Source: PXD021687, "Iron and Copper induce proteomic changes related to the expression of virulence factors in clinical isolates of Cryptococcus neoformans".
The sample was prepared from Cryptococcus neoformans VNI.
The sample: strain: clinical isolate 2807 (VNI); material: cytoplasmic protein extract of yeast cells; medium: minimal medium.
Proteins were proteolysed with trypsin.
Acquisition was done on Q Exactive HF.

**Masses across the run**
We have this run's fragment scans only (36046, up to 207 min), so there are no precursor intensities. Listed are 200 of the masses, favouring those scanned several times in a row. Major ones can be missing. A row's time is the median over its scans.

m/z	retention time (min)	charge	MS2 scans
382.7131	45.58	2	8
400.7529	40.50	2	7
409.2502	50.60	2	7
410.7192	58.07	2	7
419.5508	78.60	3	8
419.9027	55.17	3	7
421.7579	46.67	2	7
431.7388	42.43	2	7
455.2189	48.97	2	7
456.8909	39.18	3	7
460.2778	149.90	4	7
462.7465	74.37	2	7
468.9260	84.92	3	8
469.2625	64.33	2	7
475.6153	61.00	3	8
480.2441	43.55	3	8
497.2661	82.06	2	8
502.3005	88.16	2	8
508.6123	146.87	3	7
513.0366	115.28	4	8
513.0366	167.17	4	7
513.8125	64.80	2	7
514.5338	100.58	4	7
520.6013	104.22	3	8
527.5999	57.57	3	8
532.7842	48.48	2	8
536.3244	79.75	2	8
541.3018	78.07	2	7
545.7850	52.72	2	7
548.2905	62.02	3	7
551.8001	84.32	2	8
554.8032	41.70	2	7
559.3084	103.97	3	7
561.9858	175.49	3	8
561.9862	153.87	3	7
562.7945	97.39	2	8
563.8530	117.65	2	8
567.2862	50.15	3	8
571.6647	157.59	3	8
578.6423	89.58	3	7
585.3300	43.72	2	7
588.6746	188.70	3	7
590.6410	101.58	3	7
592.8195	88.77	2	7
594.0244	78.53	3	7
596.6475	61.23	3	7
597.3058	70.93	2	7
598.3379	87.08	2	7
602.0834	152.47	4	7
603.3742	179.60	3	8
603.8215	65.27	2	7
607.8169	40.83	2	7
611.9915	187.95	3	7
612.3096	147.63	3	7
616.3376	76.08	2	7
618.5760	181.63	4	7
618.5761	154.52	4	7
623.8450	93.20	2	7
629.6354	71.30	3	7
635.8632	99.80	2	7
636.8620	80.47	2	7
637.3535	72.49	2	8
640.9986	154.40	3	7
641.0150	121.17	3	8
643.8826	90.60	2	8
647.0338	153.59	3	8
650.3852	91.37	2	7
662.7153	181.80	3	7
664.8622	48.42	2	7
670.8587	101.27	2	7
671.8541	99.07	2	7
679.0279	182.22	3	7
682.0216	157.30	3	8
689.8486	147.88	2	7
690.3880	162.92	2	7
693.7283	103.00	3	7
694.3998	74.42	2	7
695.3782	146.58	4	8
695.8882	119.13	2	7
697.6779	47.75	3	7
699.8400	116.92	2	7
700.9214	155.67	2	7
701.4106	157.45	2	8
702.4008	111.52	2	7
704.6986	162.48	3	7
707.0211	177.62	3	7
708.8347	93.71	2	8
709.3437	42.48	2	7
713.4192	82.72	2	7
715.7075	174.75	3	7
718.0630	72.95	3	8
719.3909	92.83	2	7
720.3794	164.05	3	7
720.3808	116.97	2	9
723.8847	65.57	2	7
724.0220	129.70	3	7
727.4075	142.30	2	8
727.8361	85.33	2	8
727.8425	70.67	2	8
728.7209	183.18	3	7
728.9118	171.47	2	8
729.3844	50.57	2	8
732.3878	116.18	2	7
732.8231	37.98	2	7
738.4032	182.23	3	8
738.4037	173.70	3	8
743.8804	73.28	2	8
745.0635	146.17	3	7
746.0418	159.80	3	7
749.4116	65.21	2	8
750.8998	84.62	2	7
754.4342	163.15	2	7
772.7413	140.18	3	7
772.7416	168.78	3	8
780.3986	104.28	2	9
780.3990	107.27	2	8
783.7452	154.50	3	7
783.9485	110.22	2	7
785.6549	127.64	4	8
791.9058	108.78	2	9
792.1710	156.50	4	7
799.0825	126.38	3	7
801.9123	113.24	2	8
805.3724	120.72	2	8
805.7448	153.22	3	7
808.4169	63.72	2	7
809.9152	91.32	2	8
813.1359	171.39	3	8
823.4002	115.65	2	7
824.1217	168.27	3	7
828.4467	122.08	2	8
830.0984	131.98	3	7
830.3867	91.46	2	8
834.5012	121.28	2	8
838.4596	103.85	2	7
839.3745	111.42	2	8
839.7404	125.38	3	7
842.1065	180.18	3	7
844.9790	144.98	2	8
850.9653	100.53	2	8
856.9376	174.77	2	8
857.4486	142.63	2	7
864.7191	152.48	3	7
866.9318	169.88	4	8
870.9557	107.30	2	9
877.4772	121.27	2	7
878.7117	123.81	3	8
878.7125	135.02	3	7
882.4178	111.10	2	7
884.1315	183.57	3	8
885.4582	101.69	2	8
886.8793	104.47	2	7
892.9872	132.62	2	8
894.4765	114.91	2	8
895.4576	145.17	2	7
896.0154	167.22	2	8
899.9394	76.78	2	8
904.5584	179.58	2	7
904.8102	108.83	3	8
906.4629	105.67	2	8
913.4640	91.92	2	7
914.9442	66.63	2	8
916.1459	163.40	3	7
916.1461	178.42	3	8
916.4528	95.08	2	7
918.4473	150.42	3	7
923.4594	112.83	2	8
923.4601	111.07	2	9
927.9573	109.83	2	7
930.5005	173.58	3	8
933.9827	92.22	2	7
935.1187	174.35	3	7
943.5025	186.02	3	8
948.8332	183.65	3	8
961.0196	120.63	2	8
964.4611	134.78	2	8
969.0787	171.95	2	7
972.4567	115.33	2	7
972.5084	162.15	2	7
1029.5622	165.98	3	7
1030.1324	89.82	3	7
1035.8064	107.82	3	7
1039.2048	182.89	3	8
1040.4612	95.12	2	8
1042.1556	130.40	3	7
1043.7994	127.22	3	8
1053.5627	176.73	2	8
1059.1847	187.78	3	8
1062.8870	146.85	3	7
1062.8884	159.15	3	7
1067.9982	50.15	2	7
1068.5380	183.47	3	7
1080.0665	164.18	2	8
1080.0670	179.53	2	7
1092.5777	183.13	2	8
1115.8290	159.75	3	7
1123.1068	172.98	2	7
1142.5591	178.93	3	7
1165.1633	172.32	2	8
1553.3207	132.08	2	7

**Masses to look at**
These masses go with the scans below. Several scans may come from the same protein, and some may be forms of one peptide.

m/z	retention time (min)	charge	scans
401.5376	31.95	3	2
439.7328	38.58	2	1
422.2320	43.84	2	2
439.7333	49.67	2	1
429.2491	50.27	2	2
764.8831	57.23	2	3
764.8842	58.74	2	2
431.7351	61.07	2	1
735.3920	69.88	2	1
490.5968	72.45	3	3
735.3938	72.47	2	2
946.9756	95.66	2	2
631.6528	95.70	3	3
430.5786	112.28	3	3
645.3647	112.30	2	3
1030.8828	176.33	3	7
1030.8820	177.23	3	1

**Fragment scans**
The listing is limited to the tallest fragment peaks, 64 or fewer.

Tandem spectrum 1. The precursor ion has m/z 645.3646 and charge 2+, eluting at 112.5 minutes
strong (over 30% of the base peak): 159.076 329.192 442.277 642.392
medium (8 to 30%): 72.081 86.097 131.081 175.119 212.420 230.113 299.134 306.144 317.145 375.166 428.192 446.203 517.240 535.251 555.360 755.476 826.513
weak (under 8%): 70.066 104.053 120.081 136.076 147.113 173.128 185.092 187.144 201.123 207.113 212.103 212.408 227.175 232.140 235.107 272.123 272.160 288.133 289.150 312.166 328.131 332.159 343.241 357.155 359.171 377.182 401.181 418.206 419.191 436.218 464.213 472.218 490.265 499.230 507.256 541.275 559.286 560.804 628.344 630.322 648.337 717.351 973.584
What each peak is: 70.066: imm. P, 86.097: imm. L/I, 120.081: imm. F, 131.081: a2, 159.076: b2, 173.128: internal LS-CO, 175.119: y1, 201.123: internal LS, 207.113: internal SF-CO, 212.103: b3-H2O, 227.175: internal LL, 230.113: b3, 232.140: y2, 235.107: internal SF, 272.160: internal ALS, 288.133: internal ASF-H2O, 289.150: a4, 299.134: b4-H2O, 306.144: internal ASF, 312.166: y3-NH3, 317.145: b4, 329.192: y3, 377.182: internal AASF, 436.218: a5, 442.277: y4, 446.203: b5-H2O, 464.213: b5, 507.256: a6, 517.240: b6-H2O, 535.251: b6, 555.360: y5, 630.322: b7-H2O, 642.392: y6, 648.337: b7, 717.351: b8-H2O, 755.476: y7, 826.513: y8, 973.584: y9
Ranking:
* SAASFALSLLPGR 99%

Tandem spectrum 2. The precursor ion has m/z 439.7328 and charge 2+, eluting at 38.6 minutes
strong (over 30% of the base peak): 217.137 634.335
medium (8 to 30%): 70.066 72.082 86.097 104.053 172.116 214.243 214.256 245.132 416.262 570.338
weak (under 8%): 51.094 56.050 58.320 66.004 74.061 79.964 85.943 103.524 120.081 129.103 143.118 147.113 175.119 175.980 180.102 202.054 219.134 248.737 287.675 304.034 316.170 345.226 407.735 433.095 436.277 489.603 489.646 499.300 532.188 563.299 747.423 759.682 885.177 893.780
What each peak is: 86.097: imm. L/I, 104.053: imm. M, 175.119: y1, 217.137: a2, 245.132: b2, 316.170: b3, 345.226: y3, 407.735: precursor-CH4SO²⁺, 416.262: y4, 499.300: y5-CH4SO, 563.299: y5, 570.338: y6-CH4SO, 634.335: y6, 747.423: y7
Ranking:
* MIAM[+15.9949]AGLR 99%

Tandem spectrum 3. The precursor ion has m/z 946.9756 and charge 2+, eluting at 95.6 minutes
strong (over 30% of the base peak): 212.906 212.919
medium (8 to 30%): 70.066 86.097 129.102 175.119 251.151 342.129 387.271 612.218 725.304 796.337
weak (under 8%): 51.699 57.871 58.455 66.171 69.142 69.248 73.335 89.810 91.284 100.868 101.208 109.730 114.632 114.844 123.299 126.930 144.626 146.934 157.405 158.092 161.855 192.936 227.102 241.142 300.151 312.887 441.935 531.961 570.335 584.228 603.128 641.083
What each peak is: 70.066: imm. P, 86.097: imm. L/I, 158.092: y1-NH3, 175.119: y1, 387.271: y3, 612.218: b5, 725.304: b6, 796.337: b7
Ranking:
* EANC[+57.0215]HLAPVAAWADIVR 90%

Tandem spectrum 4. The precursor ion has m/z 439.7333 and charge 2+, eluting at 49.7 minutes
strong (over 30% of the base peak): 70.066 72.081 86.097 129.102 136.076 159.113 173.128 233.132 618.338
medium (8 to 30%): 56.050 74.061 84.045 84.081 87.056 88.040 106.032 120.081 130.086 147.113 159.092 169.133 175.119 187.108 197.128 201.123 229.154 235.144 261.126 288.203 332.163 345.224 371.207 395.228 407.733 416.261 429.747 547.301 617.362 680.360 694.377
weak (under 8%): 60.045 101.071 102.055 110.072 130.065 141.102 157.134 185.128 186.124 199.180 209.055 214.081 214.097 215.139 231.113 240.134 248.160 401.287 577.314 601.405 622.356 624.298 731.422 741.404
The same precursor as scan 2, but 11 min later. A modification may sit on another residue here, which would move the fragments between the two sites. Recurring here: scan 2's y1, y3 and y4.
What each peak is: 86.097: imm. L/I, 175.119: y1, 197.128: b2-CH4SO, 233.132: a2, 261.126: b2, 288.203: y2, 332.163: b3, 345.224: y3, 407.733: precursor-CH4SO²⁺, 416.261: y4, 547.301: y5, 618.338: y6, 731.422: y7
Ranking:
* M[+15.9949]IAMAGLR 99%

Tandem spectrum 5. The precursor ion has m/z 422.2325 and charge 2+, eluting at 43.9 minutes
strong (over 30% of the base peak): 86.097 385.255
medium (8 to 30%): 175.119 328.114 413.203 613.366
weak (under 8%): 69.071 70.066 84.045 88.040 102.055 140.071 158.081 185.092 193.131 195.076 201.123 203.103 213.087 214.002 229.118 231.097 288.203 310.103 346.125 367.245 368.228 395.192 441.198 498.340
What each peak is: 70.066: imm. P, 84.045: imm. E-H2O, 86.097: imm. L/I, 88.040: imm. D, 102.055: a1, 175.119: y1, 201.123: internal DI-CO, 203.103: a2, 213.087: b2-H2O, 229.118: internal DI, 231.097: b2, 288.203: y2, 328.114: b3-H2O, 346.125: b3, 367.245: y3-H2O, 368.228: y3-NH3, 385.255: y3, 441.198: b4-H2O, 498.340: y4, 613.366: y5
Ranking:
* ETDIPLR 99%

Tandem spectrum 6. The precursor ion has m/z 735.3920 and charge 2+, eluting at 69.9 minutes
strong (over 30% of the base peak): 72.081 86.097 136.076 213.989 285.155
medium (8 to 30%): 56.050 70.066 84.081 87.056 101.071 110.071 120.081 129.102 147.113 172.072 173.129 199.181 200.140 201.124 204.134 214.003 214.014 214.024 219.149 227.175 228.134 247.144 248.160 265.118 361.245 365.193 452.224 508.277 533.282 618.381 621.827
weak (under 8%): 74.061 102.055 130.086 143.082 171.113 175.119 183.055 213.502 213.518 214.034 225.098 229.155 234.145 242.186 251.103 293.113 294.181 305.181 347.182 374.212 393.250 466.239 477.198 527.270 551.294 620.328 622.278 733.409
What each peak is: 72.081: imm. V, 74.061: imm. T, 84.081: imm. K-NH3, 86.097: imm. L/I, 87.056: a1, 110.071: imm. H, 129.102: y1-H2O, 130.086: y1-NH3, 147.113: y1, 171.113: internal GI, 199.181: internal II-CO, 200.140: a2, 225.098: internal HS, 227.175: internal II, 228.134: b2, 248.160: y2, 347.182: b3-H2O, 361.245: y3, 365.193: b3, 452.224: b4, 533.282: b5-H2O, 551.294: b5, 618.381: y6, 621.827: y11²⁺, 733.409: y7
Ranking:
* NLHSVWDSGIITK 99%

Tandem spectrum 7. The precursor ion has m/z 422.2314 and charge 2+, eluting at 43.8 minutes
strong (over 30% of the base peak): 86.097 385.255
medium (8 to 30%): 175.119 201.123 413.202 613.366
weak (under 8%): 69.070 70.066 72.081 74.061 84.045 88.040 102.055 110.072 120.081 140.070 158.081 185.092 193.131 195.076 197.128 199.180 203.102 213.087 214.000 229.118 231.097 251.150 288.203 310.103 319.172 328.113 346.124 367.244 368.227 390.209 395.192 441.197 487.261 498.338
Same precursor as scan 5 and at about the same time. Shared peaks include scan 5's b2, b3, y1, y2, y3, y4 and y5.
What each peak is: 70.066: imm. P, 74.061: imm. T, 84.045: imm. E-H2O, 86.097: imm. L/I, 88.040: imm. D, 102.055: a1, 175.119: y1, 201.123: internal DI-CO, 203.102: a2, 213.087: b2-H2O, 229.118: internal DI, 231.097: b2, 288.203: y2, 328.113: b3-H2O, 346.124: b3, 367.244: y3-H2O, 368.227: y3-NH3, 385.255: y3, 441.197: b4-H2O, 498.338: y4, 613.366: y5
Ranking:
* ETDIPLR 99%

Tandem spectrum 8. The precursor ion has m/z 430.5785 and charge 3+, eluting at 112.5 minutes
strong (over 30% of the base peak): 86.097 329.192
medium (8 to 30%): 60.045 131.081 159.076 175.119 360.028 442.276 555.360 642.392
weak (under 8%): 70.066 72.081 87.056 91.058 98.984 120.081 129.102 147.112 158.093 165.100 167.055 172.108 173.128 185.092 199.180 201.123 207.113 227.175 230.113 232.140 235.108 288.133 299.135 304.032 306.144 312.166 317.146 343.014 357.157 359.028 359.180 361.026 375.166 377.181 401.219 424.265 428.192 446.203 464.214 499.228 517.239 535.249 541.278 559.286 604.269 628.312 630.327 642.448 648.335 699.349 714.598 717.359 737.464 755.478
Same neutral mass as scan 1, at another charge and at about the same time. Recurring here: that scan's b7, y1, y2, y3, y4, y5, y6 and y7.
What each peak is: 60.045: a1, 70.066: imm. P, 86.097: imm. L/I, 120.081: imm. F, 131.081: a2, 158.093: y1-NH3, 159.076: b2, 165.100: y3²⁺, 173.128: internal LS-CO, 175.119: y1, 199.180: internal LL-CO, 201.123: internal LS, 207.113: internal SF-CO, 227.175: internal LL, 230.113: b3, 232.140: y2, 235.108: internal SF, 288.133: internal ASF-H2O, 299.135: b4-H2O, 306.144: internal ASF, 312.166: y3-NH3, 317.146: b4, 329.192: y3, 377.181: internal AASF, 424.265: y4-H2O, 442.276: y4, 446.203: b5-H2O, 464.214: b5, 517.239: b6-H2O, 535.249: b6, 555.360: y5, 630.327: b7-H2O, 642.392: y6, 648.335: b7, 717.359: b8-H2O, 737.464: y7-H2O, 755.478: y7
Ranking:
* SAASFALSLLPGR 99%

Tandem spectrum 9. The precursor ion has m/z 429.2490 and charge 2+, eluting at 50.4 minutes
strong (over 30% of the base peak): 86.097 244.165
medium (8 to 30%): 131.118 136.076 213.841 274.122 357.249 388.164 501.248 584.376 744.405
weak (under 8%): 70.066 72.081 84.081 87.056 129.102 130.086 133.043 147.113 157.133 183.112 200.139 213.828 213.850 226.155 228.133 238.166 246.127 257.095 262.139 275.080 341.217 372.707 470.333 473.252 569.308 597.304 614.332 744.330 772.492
What each peak is: 70.066: imm. P, 84.081: imm. K-NH3, 86.097: imm. L/I, 87.056: imm. N, 129.102: y1-H2O, 130.086: y1-NH3, 133.043: imm. C(cam), 147.113: y1, 200.139: internal NI-CO, 226.155: y2-H2O, 228.133: internal NI, 244.165: y2, 246.127: a2, 274.122: b2, 275.080: internal C[+57.0215]N, 341.217: internal NIL, 357.249: y3, 372.707: y6²⁺, 388.164: b3, 470.333: y4, 473.252: a4, 501.248: b4, 584.376: y5, 597.304: b5-NH3, 614.332: b5, 744.405: y6
Ranking:
* LC[+57.0215]NILPK 99%

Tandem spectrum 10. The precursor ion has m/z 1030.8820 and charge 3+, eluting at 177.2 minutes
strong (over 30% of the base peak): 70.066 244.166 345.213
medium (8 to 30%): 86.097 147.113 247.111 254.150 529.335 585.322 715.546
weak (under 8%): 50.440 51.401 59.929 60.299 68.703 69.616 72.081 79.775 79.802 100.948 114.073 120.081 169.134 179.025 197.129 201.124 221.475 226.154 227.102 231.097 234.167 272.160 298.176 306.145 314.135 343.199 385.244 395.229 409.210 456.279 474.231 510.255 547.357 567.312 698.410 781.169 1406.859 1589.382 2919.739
What each peak is: 70.066: imm. P, 72.081: imm. V, 86.097: imm. L/I, 114.073: y2-NH3²⁺, 120.081: imm. F, 147.113: y1, 169.134: internal PV-CO, 197.129: internal PV, 201.124: b2, 226.154: y2-H2O, 231.097: internal TE, 244.166: y2, 254.150: b3-H2O, 272.160: b3, 298.176: internal PVT, 306.145: internal SFA, 343.199: internal QTL, 345.213: y3, 385.244: b4, 456.279: b5, 529.335: y5, 567.312: b6-H2O, 585.322: b6, 698.410: b7
Ranking:
* LSALAELSFALPVTETANFEDQTLALTPK 90%

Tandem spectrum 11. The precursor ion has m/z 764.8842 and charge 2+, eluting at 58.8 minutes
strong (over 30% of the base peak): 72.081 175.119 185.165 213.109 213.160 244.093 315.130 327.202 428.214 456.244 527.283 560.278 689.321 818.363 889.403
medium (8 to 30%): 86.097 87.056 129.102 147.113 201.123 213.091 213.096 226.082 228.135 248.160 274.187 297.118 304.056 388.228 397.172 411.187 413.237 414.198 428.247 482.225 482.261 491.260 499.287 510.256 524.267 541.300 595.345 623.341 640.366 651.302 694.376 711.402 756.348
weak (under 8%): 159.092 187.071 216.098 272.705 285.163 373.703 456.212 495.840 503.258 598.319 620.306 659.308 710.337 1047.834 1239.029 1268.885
What each peak is: 72.081: imm. V, 86.097: imm. L/I, 87.056: imm. N, 175.119: y1, 185.165: a2, 187.071: internal EG, 213.160: b2, 216.098: internal NE-CO, 226.082: internal NE-H2O, 228.135: internal LN, 244.093: internal NE, 274.187: y2, 297.118: internal NEA-H2O, 315.130: internal NEA, 327.202: b3, 388.228: y3, 428.214: internal LNEA, 428.247: a4, 456.244: b4, 499.287: a5, 503.258: y4, 510.256: b5-NH3, 527.283: b5, 560.278: y5, 623.341: b6-NH3, 640.366: b6, 689.321: y6, 694.376: b7-NH3, 711.402: b7, 818.363: y7, 889.403: y8
Ranking:
* VLNEALAEEGDNVR 99%

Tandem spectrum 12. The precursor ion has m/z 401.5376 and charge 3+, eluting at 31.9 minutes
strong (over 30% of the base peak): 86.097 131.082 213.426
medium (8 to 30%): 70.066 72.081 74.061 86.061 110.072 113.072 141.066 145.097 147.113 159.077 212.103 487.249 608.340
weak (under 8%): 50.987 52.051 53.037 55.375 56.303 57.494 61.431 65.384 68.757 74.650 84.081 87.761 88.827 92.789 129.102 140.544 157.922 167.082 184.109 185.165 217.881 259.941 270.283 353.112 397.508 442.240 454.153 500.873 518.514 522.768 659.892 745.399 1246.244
What each peak is: 70.066: imm. P, 74.061: y1²⁺, 84.081: imm. K-NH3, 86.097: imm. L/I, 110.072: imm. H, 129.102: y1-H2O, 131.082: a2, 141.066: b2-H2O, 147.113: y1, 159.077: b2, 212.103: b3-H2O, 487.249: y8²⁺, 522.768: y9²⁺, 608.340: y5, 745.399: y6
Ranking:
* GTAPMHYINAK 99%

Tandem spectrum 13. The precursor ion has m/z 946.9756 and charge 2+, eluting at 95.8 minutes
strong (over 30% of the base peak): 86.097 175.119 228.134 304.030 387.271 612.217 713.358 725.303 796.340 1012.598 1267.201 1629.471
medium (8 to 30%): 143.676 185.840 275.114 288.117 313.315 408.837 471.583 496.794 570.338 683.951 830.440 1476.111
Same precursor as scan 3 and at about the same time. Shared peaks include scan 3's b5, b6, b7, y1 and y3.
What each peak is: 86.097: imm. L/I, 175.119: y1, 387.271: y3, 612.217: b5, 725.303: b6, 796.340: b7
Ranking:
* EANC[+57.0215]HLAPVAAWADIVR 90%

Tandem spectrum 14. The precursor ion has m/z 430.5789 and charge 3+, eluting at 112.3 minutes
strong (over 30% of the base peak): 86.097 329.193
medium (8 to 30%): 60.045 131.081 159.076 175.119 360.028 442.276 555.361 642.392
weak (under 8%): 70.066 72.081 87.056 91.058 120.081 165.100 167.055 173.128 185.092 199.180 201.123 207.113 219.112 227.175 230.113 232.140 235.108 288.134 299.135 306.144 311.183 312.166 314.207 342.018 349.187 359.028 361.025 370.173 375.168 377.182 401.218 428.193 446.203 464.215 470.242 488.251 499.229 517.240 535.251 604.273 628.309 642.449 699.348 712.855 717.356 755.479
Same neutral mass as scan 1, at another charge and at about the same time. Recurring here: scan 1's b6, y1, y2, y3, y4, y5, y6 and y7.
What each peak is: 60.045: a1, 70.066: imm. P, 86.097: imm. L/I, 120.081: imm. F, 131.081: a2, 159.076: b2, 165.100: y3²⁺, 173.128: internal LS-CO, 175.119: y1, 199.180: internal LL-CO, 201.123: internal LS, 207.113: internal SF-CO, 219.112: internal FA, 227.175: internal LL, 230.113: b3, 232.140: y2, 235.108: internal SF, 288.134: internal ASF-H2O, 299.135: b4-H2O, 306.144: internal ASF, 311.183: y3-H2O, 312.166: y3-NH3, 314.207: internal LSL, 329.193: y3, 377.182: internal AASF, 442.276: y4, 446.203: b5-H2O, 464.215: b5, 517.240: b6-H2O, 535.251: b6, 555.361: y5, 642.392: y6, 717.356: b8-H2O, 755.479: y7
Ranking:
* SAASFALSLLPGR 99%

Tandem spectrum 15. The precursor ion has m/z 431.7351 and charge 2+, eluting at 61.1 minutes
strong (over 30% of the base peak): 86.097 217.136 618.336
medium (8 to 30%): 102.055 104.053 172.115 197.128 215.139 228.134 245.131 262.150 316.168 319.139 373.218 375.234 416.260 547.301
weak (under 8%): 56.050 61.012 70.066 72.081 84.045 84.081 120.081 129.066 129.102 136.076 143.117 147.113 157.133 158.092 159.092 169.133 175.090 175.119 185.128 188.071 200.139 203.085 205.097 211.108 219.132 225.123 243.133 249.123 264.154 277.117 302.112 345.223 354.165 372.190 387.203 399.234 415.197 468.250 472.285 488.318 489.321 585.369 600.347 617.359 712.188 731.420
Relative to scan 2, the neutral mass is about 16.00 Da lighter. The peaks in common include scan 2's b2, b3, y1, y3 and y4. Moved by the same mass: that scan's y5 to 547.301, y6 to 618.336, y7 to 731.420.
What each peak is: 86.097: imm. L/I, 104.053: imm. M, 129.066: internal AG, 157.133: internal IA-CO, 158.092: y1-NH3, 175.090: internal AM-CO, 175.119: y1, 185.128: internal IA, 203.085: internal AM, 217.136: a2, 245.131: b2, 316.168: b3, 345.223: y3, 387.203: internal IAMA, 399.234: y4-NH3, 416.260: y4, 547.301: y5, 618.336: y6, 731.420: y7
Ranking:
* MIAMAGLR 99%

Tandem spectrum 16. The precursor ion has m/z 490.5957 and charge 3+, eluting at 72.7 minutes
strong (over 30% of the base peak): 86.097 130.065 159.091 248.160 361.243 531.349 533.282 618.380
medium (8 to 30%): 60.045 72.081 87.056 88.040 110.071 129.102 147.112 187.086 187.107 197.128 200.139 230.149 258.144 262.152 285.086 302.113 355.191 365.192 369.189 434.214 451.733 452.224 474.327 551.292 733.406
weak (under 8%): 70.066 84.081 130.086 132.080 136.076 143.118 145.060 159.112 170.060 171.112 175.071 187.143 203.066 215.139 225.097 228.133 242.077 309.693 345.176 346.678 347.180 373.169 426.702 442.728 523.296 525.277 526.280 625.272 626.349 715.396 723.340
Same neutral mass as scan 6, in a different charge state, but 3 min later. Recurring here: scan 6's b3, b4, b5, y1, y2, y3, y6 and y7.
What each peak is: 60.045: imm. S, 72.081: imm. V, 84.081: imm. K-NH3, 86.097: imm. L/I, 87.056: a1, 88.040: imm. D, 110.071: imm. H, 129.102: y1-H2O, 130.086: y1-NH3, 143.118: internal GI-CO, 145.060: internal SG, 147.112: y1, 159.091: imm. W, 159.112: internal SV-CO, 171.112: internal GI, 175.071: internal DS-CO, 187.107: internal SV, 187.143: internal IT-CO, 197.128: internal IT-H2O, 200.139: a2, 203.066: internal DS, 215.139: internal IT, 225.097: internal HS, 228.133: b2, 230.149: y2-H2O, 248.160: y2, 258.144: internal SGI, 302.113: internal WD, 309.693: y6²⁺, 347.180: b3-H2O, 361.243: y3, 365.192: b3, 369.189: b6²⁺, 373.169: internal DSGI, 426.702: b7²⁺, 434.214: b4-H2O, 451.733: y8-NH3²⁺, 452.224: b4, 474.327: y4, 523.296: a5, 531.349: y5, 533.282: b5-H2O, 551.292: b5, 618.380: y6, 715.396: y7-H2O, 733.406: y7
Ranking:
* NLHSVWDSGIITK 99%

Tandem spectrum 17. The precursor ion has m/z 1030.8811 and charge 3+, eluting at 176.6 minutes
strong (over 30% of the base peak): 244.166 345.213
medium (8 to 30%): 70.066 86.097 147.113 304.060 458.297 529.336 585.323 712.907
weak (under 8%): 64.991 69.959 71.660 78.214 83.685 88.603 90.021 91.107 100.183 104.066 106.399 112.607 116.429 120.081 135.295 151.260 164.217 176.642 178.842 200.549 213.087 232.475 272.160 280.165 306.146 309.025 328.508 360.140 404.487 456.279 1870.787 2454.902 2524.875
The same precursor as scan 10. The peaks in common include scan 10's b3, b5, b6, y1, y2, y3 and y5.
What each peak is: 70.066: imm. P, 86.097: imm. L/I, 120.081: imm. F, 147.113: y1, 244.166: y2, 272.160: b3, 306.146: internal SFA, 345.213: y3, 456.279: b5, 458.297: y4, 529.336: y5, 585.323: b6
Ranking:
* LSALAELSFALPVTETANFEDQTLALTPK 90%

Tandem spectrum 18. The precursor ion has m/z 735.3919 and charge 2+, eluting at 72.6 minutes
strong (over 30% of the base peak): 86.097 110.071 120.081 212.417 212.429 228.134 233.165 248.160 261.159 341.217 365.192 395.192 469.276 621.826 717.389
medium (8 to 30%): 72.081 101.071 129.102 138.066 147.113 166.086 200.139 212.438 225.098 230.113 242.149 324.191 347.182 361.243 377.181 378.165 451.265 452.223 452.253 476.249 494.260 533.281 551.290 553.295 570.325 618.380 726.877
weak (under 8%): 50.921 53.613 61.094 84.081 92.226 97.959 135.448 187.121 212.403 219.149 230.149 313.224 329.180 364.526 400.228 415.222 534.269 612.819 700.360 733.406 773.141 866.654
The same precursor as scan 6, but 3 min later. The peaks in common include scan 6's b4, b5, y1, y2, y3, y6, y7 and y11²⁺.
What each peak is: 72.081: imm. V, 84.081: imm. K-NH3, 86.097: imm. L/I, 110.071: imm. H, 129.102: y1-H2O, 147.113: y1, 200.139: a2, 228.134: b2, 230.149: y2-H2O, 248.160: y2, 347.182: b3-H2O, 361.243: y3, 365.192: b3, 452.223: b4, 533.281: b5-H2O, 534.269: b5-NH3, 551.290: b5, 553.295: y10²⁺, 612.819: y11-H2O²⁺, 618.380: y6, 621.826: y11²⁺, 726.877: precursor-NH3²⁺, 733.406: y7
Ranking:
* NLHSVWDSGIITK 99%

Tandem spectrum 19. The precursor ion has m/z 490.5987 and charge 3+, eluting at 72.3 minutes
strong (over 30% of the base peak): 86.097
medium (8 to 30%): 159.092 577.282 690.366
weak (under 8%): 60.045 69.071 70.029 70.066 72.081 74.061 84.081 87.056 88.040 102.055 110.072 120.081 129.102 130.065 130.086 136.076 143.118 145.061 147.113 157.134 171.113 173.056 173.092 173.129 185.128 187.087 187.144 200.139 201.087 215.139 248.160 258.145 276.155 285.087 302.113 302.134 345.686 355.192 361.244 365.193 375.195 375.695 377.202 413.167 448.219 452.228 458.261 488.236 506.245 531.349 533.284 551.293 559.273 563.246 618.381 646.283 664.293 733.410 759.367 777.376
The same neutral mass as scan 6, in a different charge state, but 2 min later. Recurring here: that scan's b3, b4, b5, y1, y2, y3, y6 and y7.
What each peak is: 60.045: imm. S, 72.081: imm. V, 74.061: y1²⁺, 84.081: imm. K-NH3, 86.097: imm. L/I, 87.056: a1, 88.040: imm. D, 110.072: imm. H, 129.102: y1-H2O, 130.086: y1-NH3, 143.118: internal GI-CO, 145.061: internal SG, 147.113: y1, 159.092: imm. W, 171.113: internal GI, 187.144: internal IT-CO, 200.139: a2, 215.139: internal IT, 248.160: y2, 258.145: internal SGI, 302.113: internal WD, 361.244: y3, 365.193: b3, 452.228: b4, 531.349: y5, 533.284: b5-H2O, 551.293: b5, 618.381: y6, 733.410: y7
Ranking:
* NLHSVWDSGIITK 99%

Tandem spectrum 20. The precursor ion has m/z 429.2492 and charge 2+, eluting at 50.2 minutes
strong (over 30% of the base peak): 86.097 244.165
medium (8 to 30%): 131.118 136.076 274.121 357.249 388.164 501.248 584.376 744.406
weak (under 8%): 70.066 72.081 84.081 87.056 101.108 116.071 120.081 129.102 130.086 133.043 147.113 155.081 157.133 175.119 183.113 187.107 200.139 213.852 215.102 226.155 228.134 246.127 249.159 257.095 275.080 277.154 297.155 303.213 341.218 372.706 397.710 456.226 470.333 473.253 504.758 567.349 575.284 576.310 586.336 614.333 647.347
Same precursor as scan 9 and at about the same time. Shared peaks include scan 9's b5, y1, y2, y3, y4, y5, y6 and y6²⁺.
What each peak is: 70.066: imm. P, 84.081: imm. K-NH3, 86.097: imm. L/I, 87.056: imm. N, 101.108: imm. K, 129.102: y1-H2O, 130.086: y1-NH3, 133.043: imm. C(cam), 147.113: y1, 200.139: internal NI-CO, 226.155: y2-H2O, 228.134: internal NI, 244.165: y2, 246.127: a2, 274.121: b2, 275.080: internal C[+57.0215]N, 341.218: internal NIL, 357.249: y3, 372.706: y6²⁺, 388.164: b3, 470.333: y4, 473.253: a4, 501.248: b4, 567.349: y5-NH3, 584.376: y5, 586.336: a5, 614.333: b5, 744.406: y6
Ranking:
* LC[+57.0215]NILPK 99%

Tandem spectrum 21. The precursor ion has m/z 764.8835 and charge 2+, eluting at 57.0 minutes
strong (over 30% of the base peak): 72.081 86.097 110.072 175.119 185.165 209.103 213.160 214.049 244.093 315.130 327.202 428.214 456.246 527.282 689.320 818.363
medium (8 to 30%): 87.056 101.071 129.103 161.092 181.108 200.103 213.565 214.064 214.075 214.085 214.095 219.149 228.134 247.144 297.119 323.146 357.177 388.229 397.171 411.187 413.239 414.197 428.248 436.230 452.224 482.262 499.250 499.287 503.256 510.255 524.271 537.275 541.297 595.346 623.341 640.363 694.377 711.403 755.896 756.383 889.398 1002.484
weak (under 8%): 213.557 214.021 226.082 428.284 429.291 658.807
The same precursor as scan 11, but 2 min earlier. Recurring here: that scan's b6, b7, y1, y3, y4, y6, y7 and y8.
What each peak is: 72.081: imm. V, 86.097: imm. L/I, 87.056: imm. N, 175.119: y1, 185.165: a2, 213.160: b2, 226.082: internal NE-H2O, 228.134: internal LN, 244.093: internal NE, 297.119: internal NEA-H2O, 315.130: internal NEA, 327.202: b3, 357.177: internal LNE, 388.229: y3, 428.214: internal LNEA, 428.248: a4, 456.246: b4, 499.287: a5, 503.256: y4, 510.255: b5-NH3, 527.282: b5, 623.341: b6-NH3, 640.363: b6, 658.807: y12²⁺, 689.320: y6, 694.377: b7-NH3, 711.403: b7, 818.363: y7, 889.398: y8, 1002.484: y9
Ranking:
* VLNEALAEEGDNVR 99%
Looks chimeric with: HANLTANQIINYR [z=2] - 209.103: b2, 323.146: b3, 436.230: b4, 452.224: y3, 537.275: b5

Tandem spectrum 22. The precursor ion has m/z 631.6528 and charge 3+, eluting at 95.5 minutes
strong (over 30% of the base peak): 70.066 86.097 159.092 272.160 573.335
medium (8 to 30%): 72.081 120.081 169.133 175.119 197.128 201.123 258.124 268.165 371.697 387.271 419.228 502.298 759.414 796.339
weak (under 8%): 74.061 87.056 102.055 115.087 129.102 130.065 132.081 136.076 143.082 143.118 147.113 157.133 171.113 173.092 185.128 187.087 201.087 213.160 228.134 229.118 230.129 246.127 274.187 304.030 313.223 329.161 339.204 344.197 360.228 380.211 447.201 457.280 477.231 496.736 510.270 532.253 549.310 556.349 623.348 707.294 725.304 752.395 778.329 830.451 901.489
Same neutral mass as scan 3, in a different charge state and at about the same time. Shared peaks include that scan's b6, b7, y1 and y3.
What each peak is: 70.066: imm. P, 72.081: imm. V, 86.097: imm. L/I, 87.056: imm. N, 102.055: a1, 115.087: internal AA-CO, 143.082: internal AA, 143.118: internal VA-CO, 157.133: internal LA-CO, 159.092: imm. W, 169.133: internal PV-CO, 171.113: internal VA, 173.092: a2, 175.119: y1, 185.128: internal LA, 197.128: internal PV, 201.087: b2, 201.123: internal DI-CO, 213.160: internal IV, 229.118: internal DI, 230.129: internal AW-CO, 258.124: internal AW, 268.165: internal APV, 274.187: y2, 329.161: internal AAW, 339.204: internal APVA, 371.697: y6-NH3²⁺, 380.211: y6²⁺, 387.271: y3, 447.201: b8²⁺, 496.736: b9²⁺, 502.298: y4, 532.253: b10²⁺, 549.310: y10²⁺, 573.335: y5, 707.294: b6-H2O, 725.304: b6, 759.414: y6, 778.329: b7-H2O, 796.339: b7, 830.451: y7, 901.489: y8
Ranking:
* EANC[+57.0215]HLAPVAAWADIVR 99%

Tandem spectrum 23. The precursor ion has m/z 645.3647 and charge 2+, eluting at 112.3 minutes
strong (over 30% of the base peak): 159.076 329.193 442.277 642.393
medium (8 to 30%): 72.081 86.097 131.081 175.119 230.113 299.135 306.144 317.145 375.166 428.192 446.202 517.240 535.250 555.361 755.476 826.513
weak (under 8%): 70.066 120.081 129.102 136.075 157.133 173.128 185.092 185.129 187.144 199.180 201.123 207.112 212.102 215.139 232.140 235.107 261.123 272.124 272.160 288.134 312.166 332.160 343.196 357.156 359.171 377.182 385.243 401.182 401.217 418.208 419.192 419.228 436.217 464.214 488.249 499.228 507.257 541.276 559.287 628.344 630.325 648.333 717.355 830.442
Same neutral mass as scan 14, in a different charge state and at about the same time. The peaks in common include scan 14's b6, y1, y2, y3, y4, y5, y6 and y7.
What each peak is: 70.066: imm. P, 86.097: imm. L/I, 120.081: imm. F, 131.081: a2, 157.133: internal AL-CO, 159.076: b2, 173.128: internal LS-CO, 175.119: y1, 185.129: internal AL, 201.123: internal LS, 207.112: internal SF-CO, 212.102: b3-H2O, 230.113: b3, 232.140: y2, 235.107: internal SF, 272.160: internal ALS, 288.134: internal ASF-H2O, 299.135: b4-H2O, 306.144: internal ASF, 312.166: y3-NH3, 317.145: b4, 329.193: y3, 377.182: internal AASF, 385.243: internal ALSL, 419.228: internal SFAL, 436.217: a5, 442.277: y4, 446.202: b5-H2O, 464.214: b5, 507.257: a6, 517.240: b6-H2O, 535.250: b6, 555.361: y5, 630.325: b7-H2O, 642.393: y6, 648.333: b7, 717.355: b8-H2O, 755.476: y7, 826.513: y8, 830.442: b9-H2O
Ranking:
* SAASFALSLLPGR 99%

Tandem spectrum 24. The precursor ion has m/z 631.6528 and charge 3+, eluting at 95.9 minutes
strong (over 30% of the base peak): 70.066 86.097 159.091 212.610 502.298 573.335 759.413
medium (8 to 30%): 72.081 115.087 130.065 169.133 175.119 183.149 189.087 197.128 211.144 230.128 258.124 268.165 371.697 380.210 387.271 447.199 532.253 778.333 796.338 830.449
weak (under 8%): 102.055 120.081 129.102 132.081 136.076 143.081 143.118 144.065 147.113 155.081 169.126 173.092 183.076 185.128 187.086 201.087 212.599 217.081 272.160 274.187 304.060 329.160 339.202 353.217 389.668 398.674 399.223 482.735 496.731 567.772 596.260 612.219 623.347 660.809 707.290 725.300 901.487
Same precursor as scan 22 and at about the same time. Shared peaks include scan 22's y2, y3, y4, y5, y6, y6²⁺, y7 and y8.
What each peak is: 70.066: imm. P, 72.081: imm. V, 86.097: imm. L/I, 102.055: a1, 115.087: internal AA-CO, 143.081: internal AA, 159.091: imm. W, 169.133: internal PV-CO, 173.092: a2, 175.119: y1, 183.076: b2-H2O, 185.128: internal LA, 197.128: internal PV, 201.087: b2, 230.128: internal AW-CO, 258.124: internal AW, 268.165: internal APV, 274.187: y2, 329.160: internal AAW, 339.202: internal APVA, 371.697: y6-NH3²⁺, 380.210: y6²⁺, 387.271: y3, 389.668: b7-H2O²⁺, 398.674: b7²⁺, 399.223: internal ADIV, 447.199: b8²⁺, 496.731: b9²⁺, 502.298: y4, 532.253: b10²⁺, 567.772: b11²⁺, 573.335: y5, 612.219: b5, 660.809: b12²⁺, 707.290: b6-H2O, 725.300: b6, 759.413: y6, 778.333: b7-H2O, 796.338: b7, 830.449: y7, 901.487: y8
Ranking:
* EANC[+57.0215]HLAPVAAWADIVR 99%

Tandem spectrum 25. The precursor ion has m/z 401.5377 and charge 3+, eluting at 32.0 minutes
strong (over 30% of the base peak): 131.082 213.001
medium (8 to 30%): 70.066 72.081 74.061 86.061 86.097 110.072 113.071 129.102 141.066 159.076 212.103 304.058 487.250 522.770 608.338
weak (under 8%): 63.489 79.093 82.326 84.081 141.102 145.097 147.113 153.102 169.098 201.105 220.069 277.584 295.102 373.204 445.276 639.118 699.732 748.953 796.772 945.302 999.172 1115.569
Same precursor as scan 12 and at about the same time. Recurring here: scan 12's b2, y1, y1²⁺, y5, y8²⁺ and y9²⁺.
What each peak is: 70.066: imm. P, 74.061: y1²⁺, 84.081: imm. K-NH3, 86.097: imm. L/I, 110.072: imm. H, 129.102: y1-H2O, 131.082: a2, 141.066: b2-H2O, 141.102: internal AP-CO, 147.113: y1, 159.076: b2, 169.098: internal AP, 212.103: b3-H2O, 373.204: y6²⁺, 445.276: y4, 487.250: y8²⁺, 522.770: y9²⁺, 608.338: y5
Ranking:
* GTAPMHYINAK 99%

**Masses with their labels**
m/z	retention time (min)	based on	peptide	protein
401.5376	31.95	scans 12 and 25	GTAPMHYINAK	Nuclease I (J9VDQ8)
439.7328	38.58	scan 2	MIAM[+15.9949]AGLR	Nuclease I (J9VDQ8)
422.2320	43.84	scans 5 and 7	ETDIPLR	Nuclease I (J9VDQ8)
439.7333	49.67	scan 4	M[+15.9949]IAMAGLR	Nuclease I (J9VDQ8)
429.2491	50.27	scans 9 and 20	LC[+57.0215]NILPK	Nuclease I (J9VDQ8)
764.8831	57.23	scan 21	VLNEALAEEGDNVR	Nuclease I (J9VDQ8)
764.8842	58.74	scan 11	VLNEALAEEGDNVR	Nuclease I (J9VDQ8)
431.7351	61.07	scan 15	MIAMAGLR	Nuclease I (J9VDQ8)
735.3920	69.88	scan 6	NLHSVWDSGIITK	Nuclease I (J9VDQ8)
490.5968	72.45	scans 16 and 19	NLHSVWDSGIITK	Nuclease I (J9VDQ8)
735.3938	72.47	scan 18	NLHSVWDSGIITK	Nuclease I (J9VDQ8)
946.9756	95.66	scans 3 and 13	EANC[+57.0215]HLAPVAAWADIVR	Nuclease I (J9VDQ8)
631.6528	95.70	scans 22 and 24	EANC[+57.0215]HLAPVAAWADIVR	Nuclease I (J9VDQ8)
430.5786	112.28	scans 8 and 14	SAASFALSLLPGR	Nuclease I (J9VDQ8)
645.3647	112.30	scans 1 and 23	SAASFALSLLPGR	Nuclease I (J9VDQ8)
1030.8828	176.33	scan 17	LSALAELSFALPVTETANFEDQTLALTPK	Nuclease I (J9VDQ8)
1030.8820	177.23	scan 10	LSALAELSFALPVTETANFEDQTLALTPK	Nuclease I (J9VDQ8)

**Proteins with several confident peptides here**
- Scans 1, 2, 3, 4, 5, 6, 7, 8, 9, 10, 11, 12, 13, 14, 15, 16, 17, 18, 19, 20, 21, 22, 23, 24 and 25: 9 peptides of Nuclease I (CNAG_00264, J9VDQ8). These scans cover residues 44-67, 72-82, 123-129, 164-176, 257-298, 362-369 and 373-386 of its 392 residues.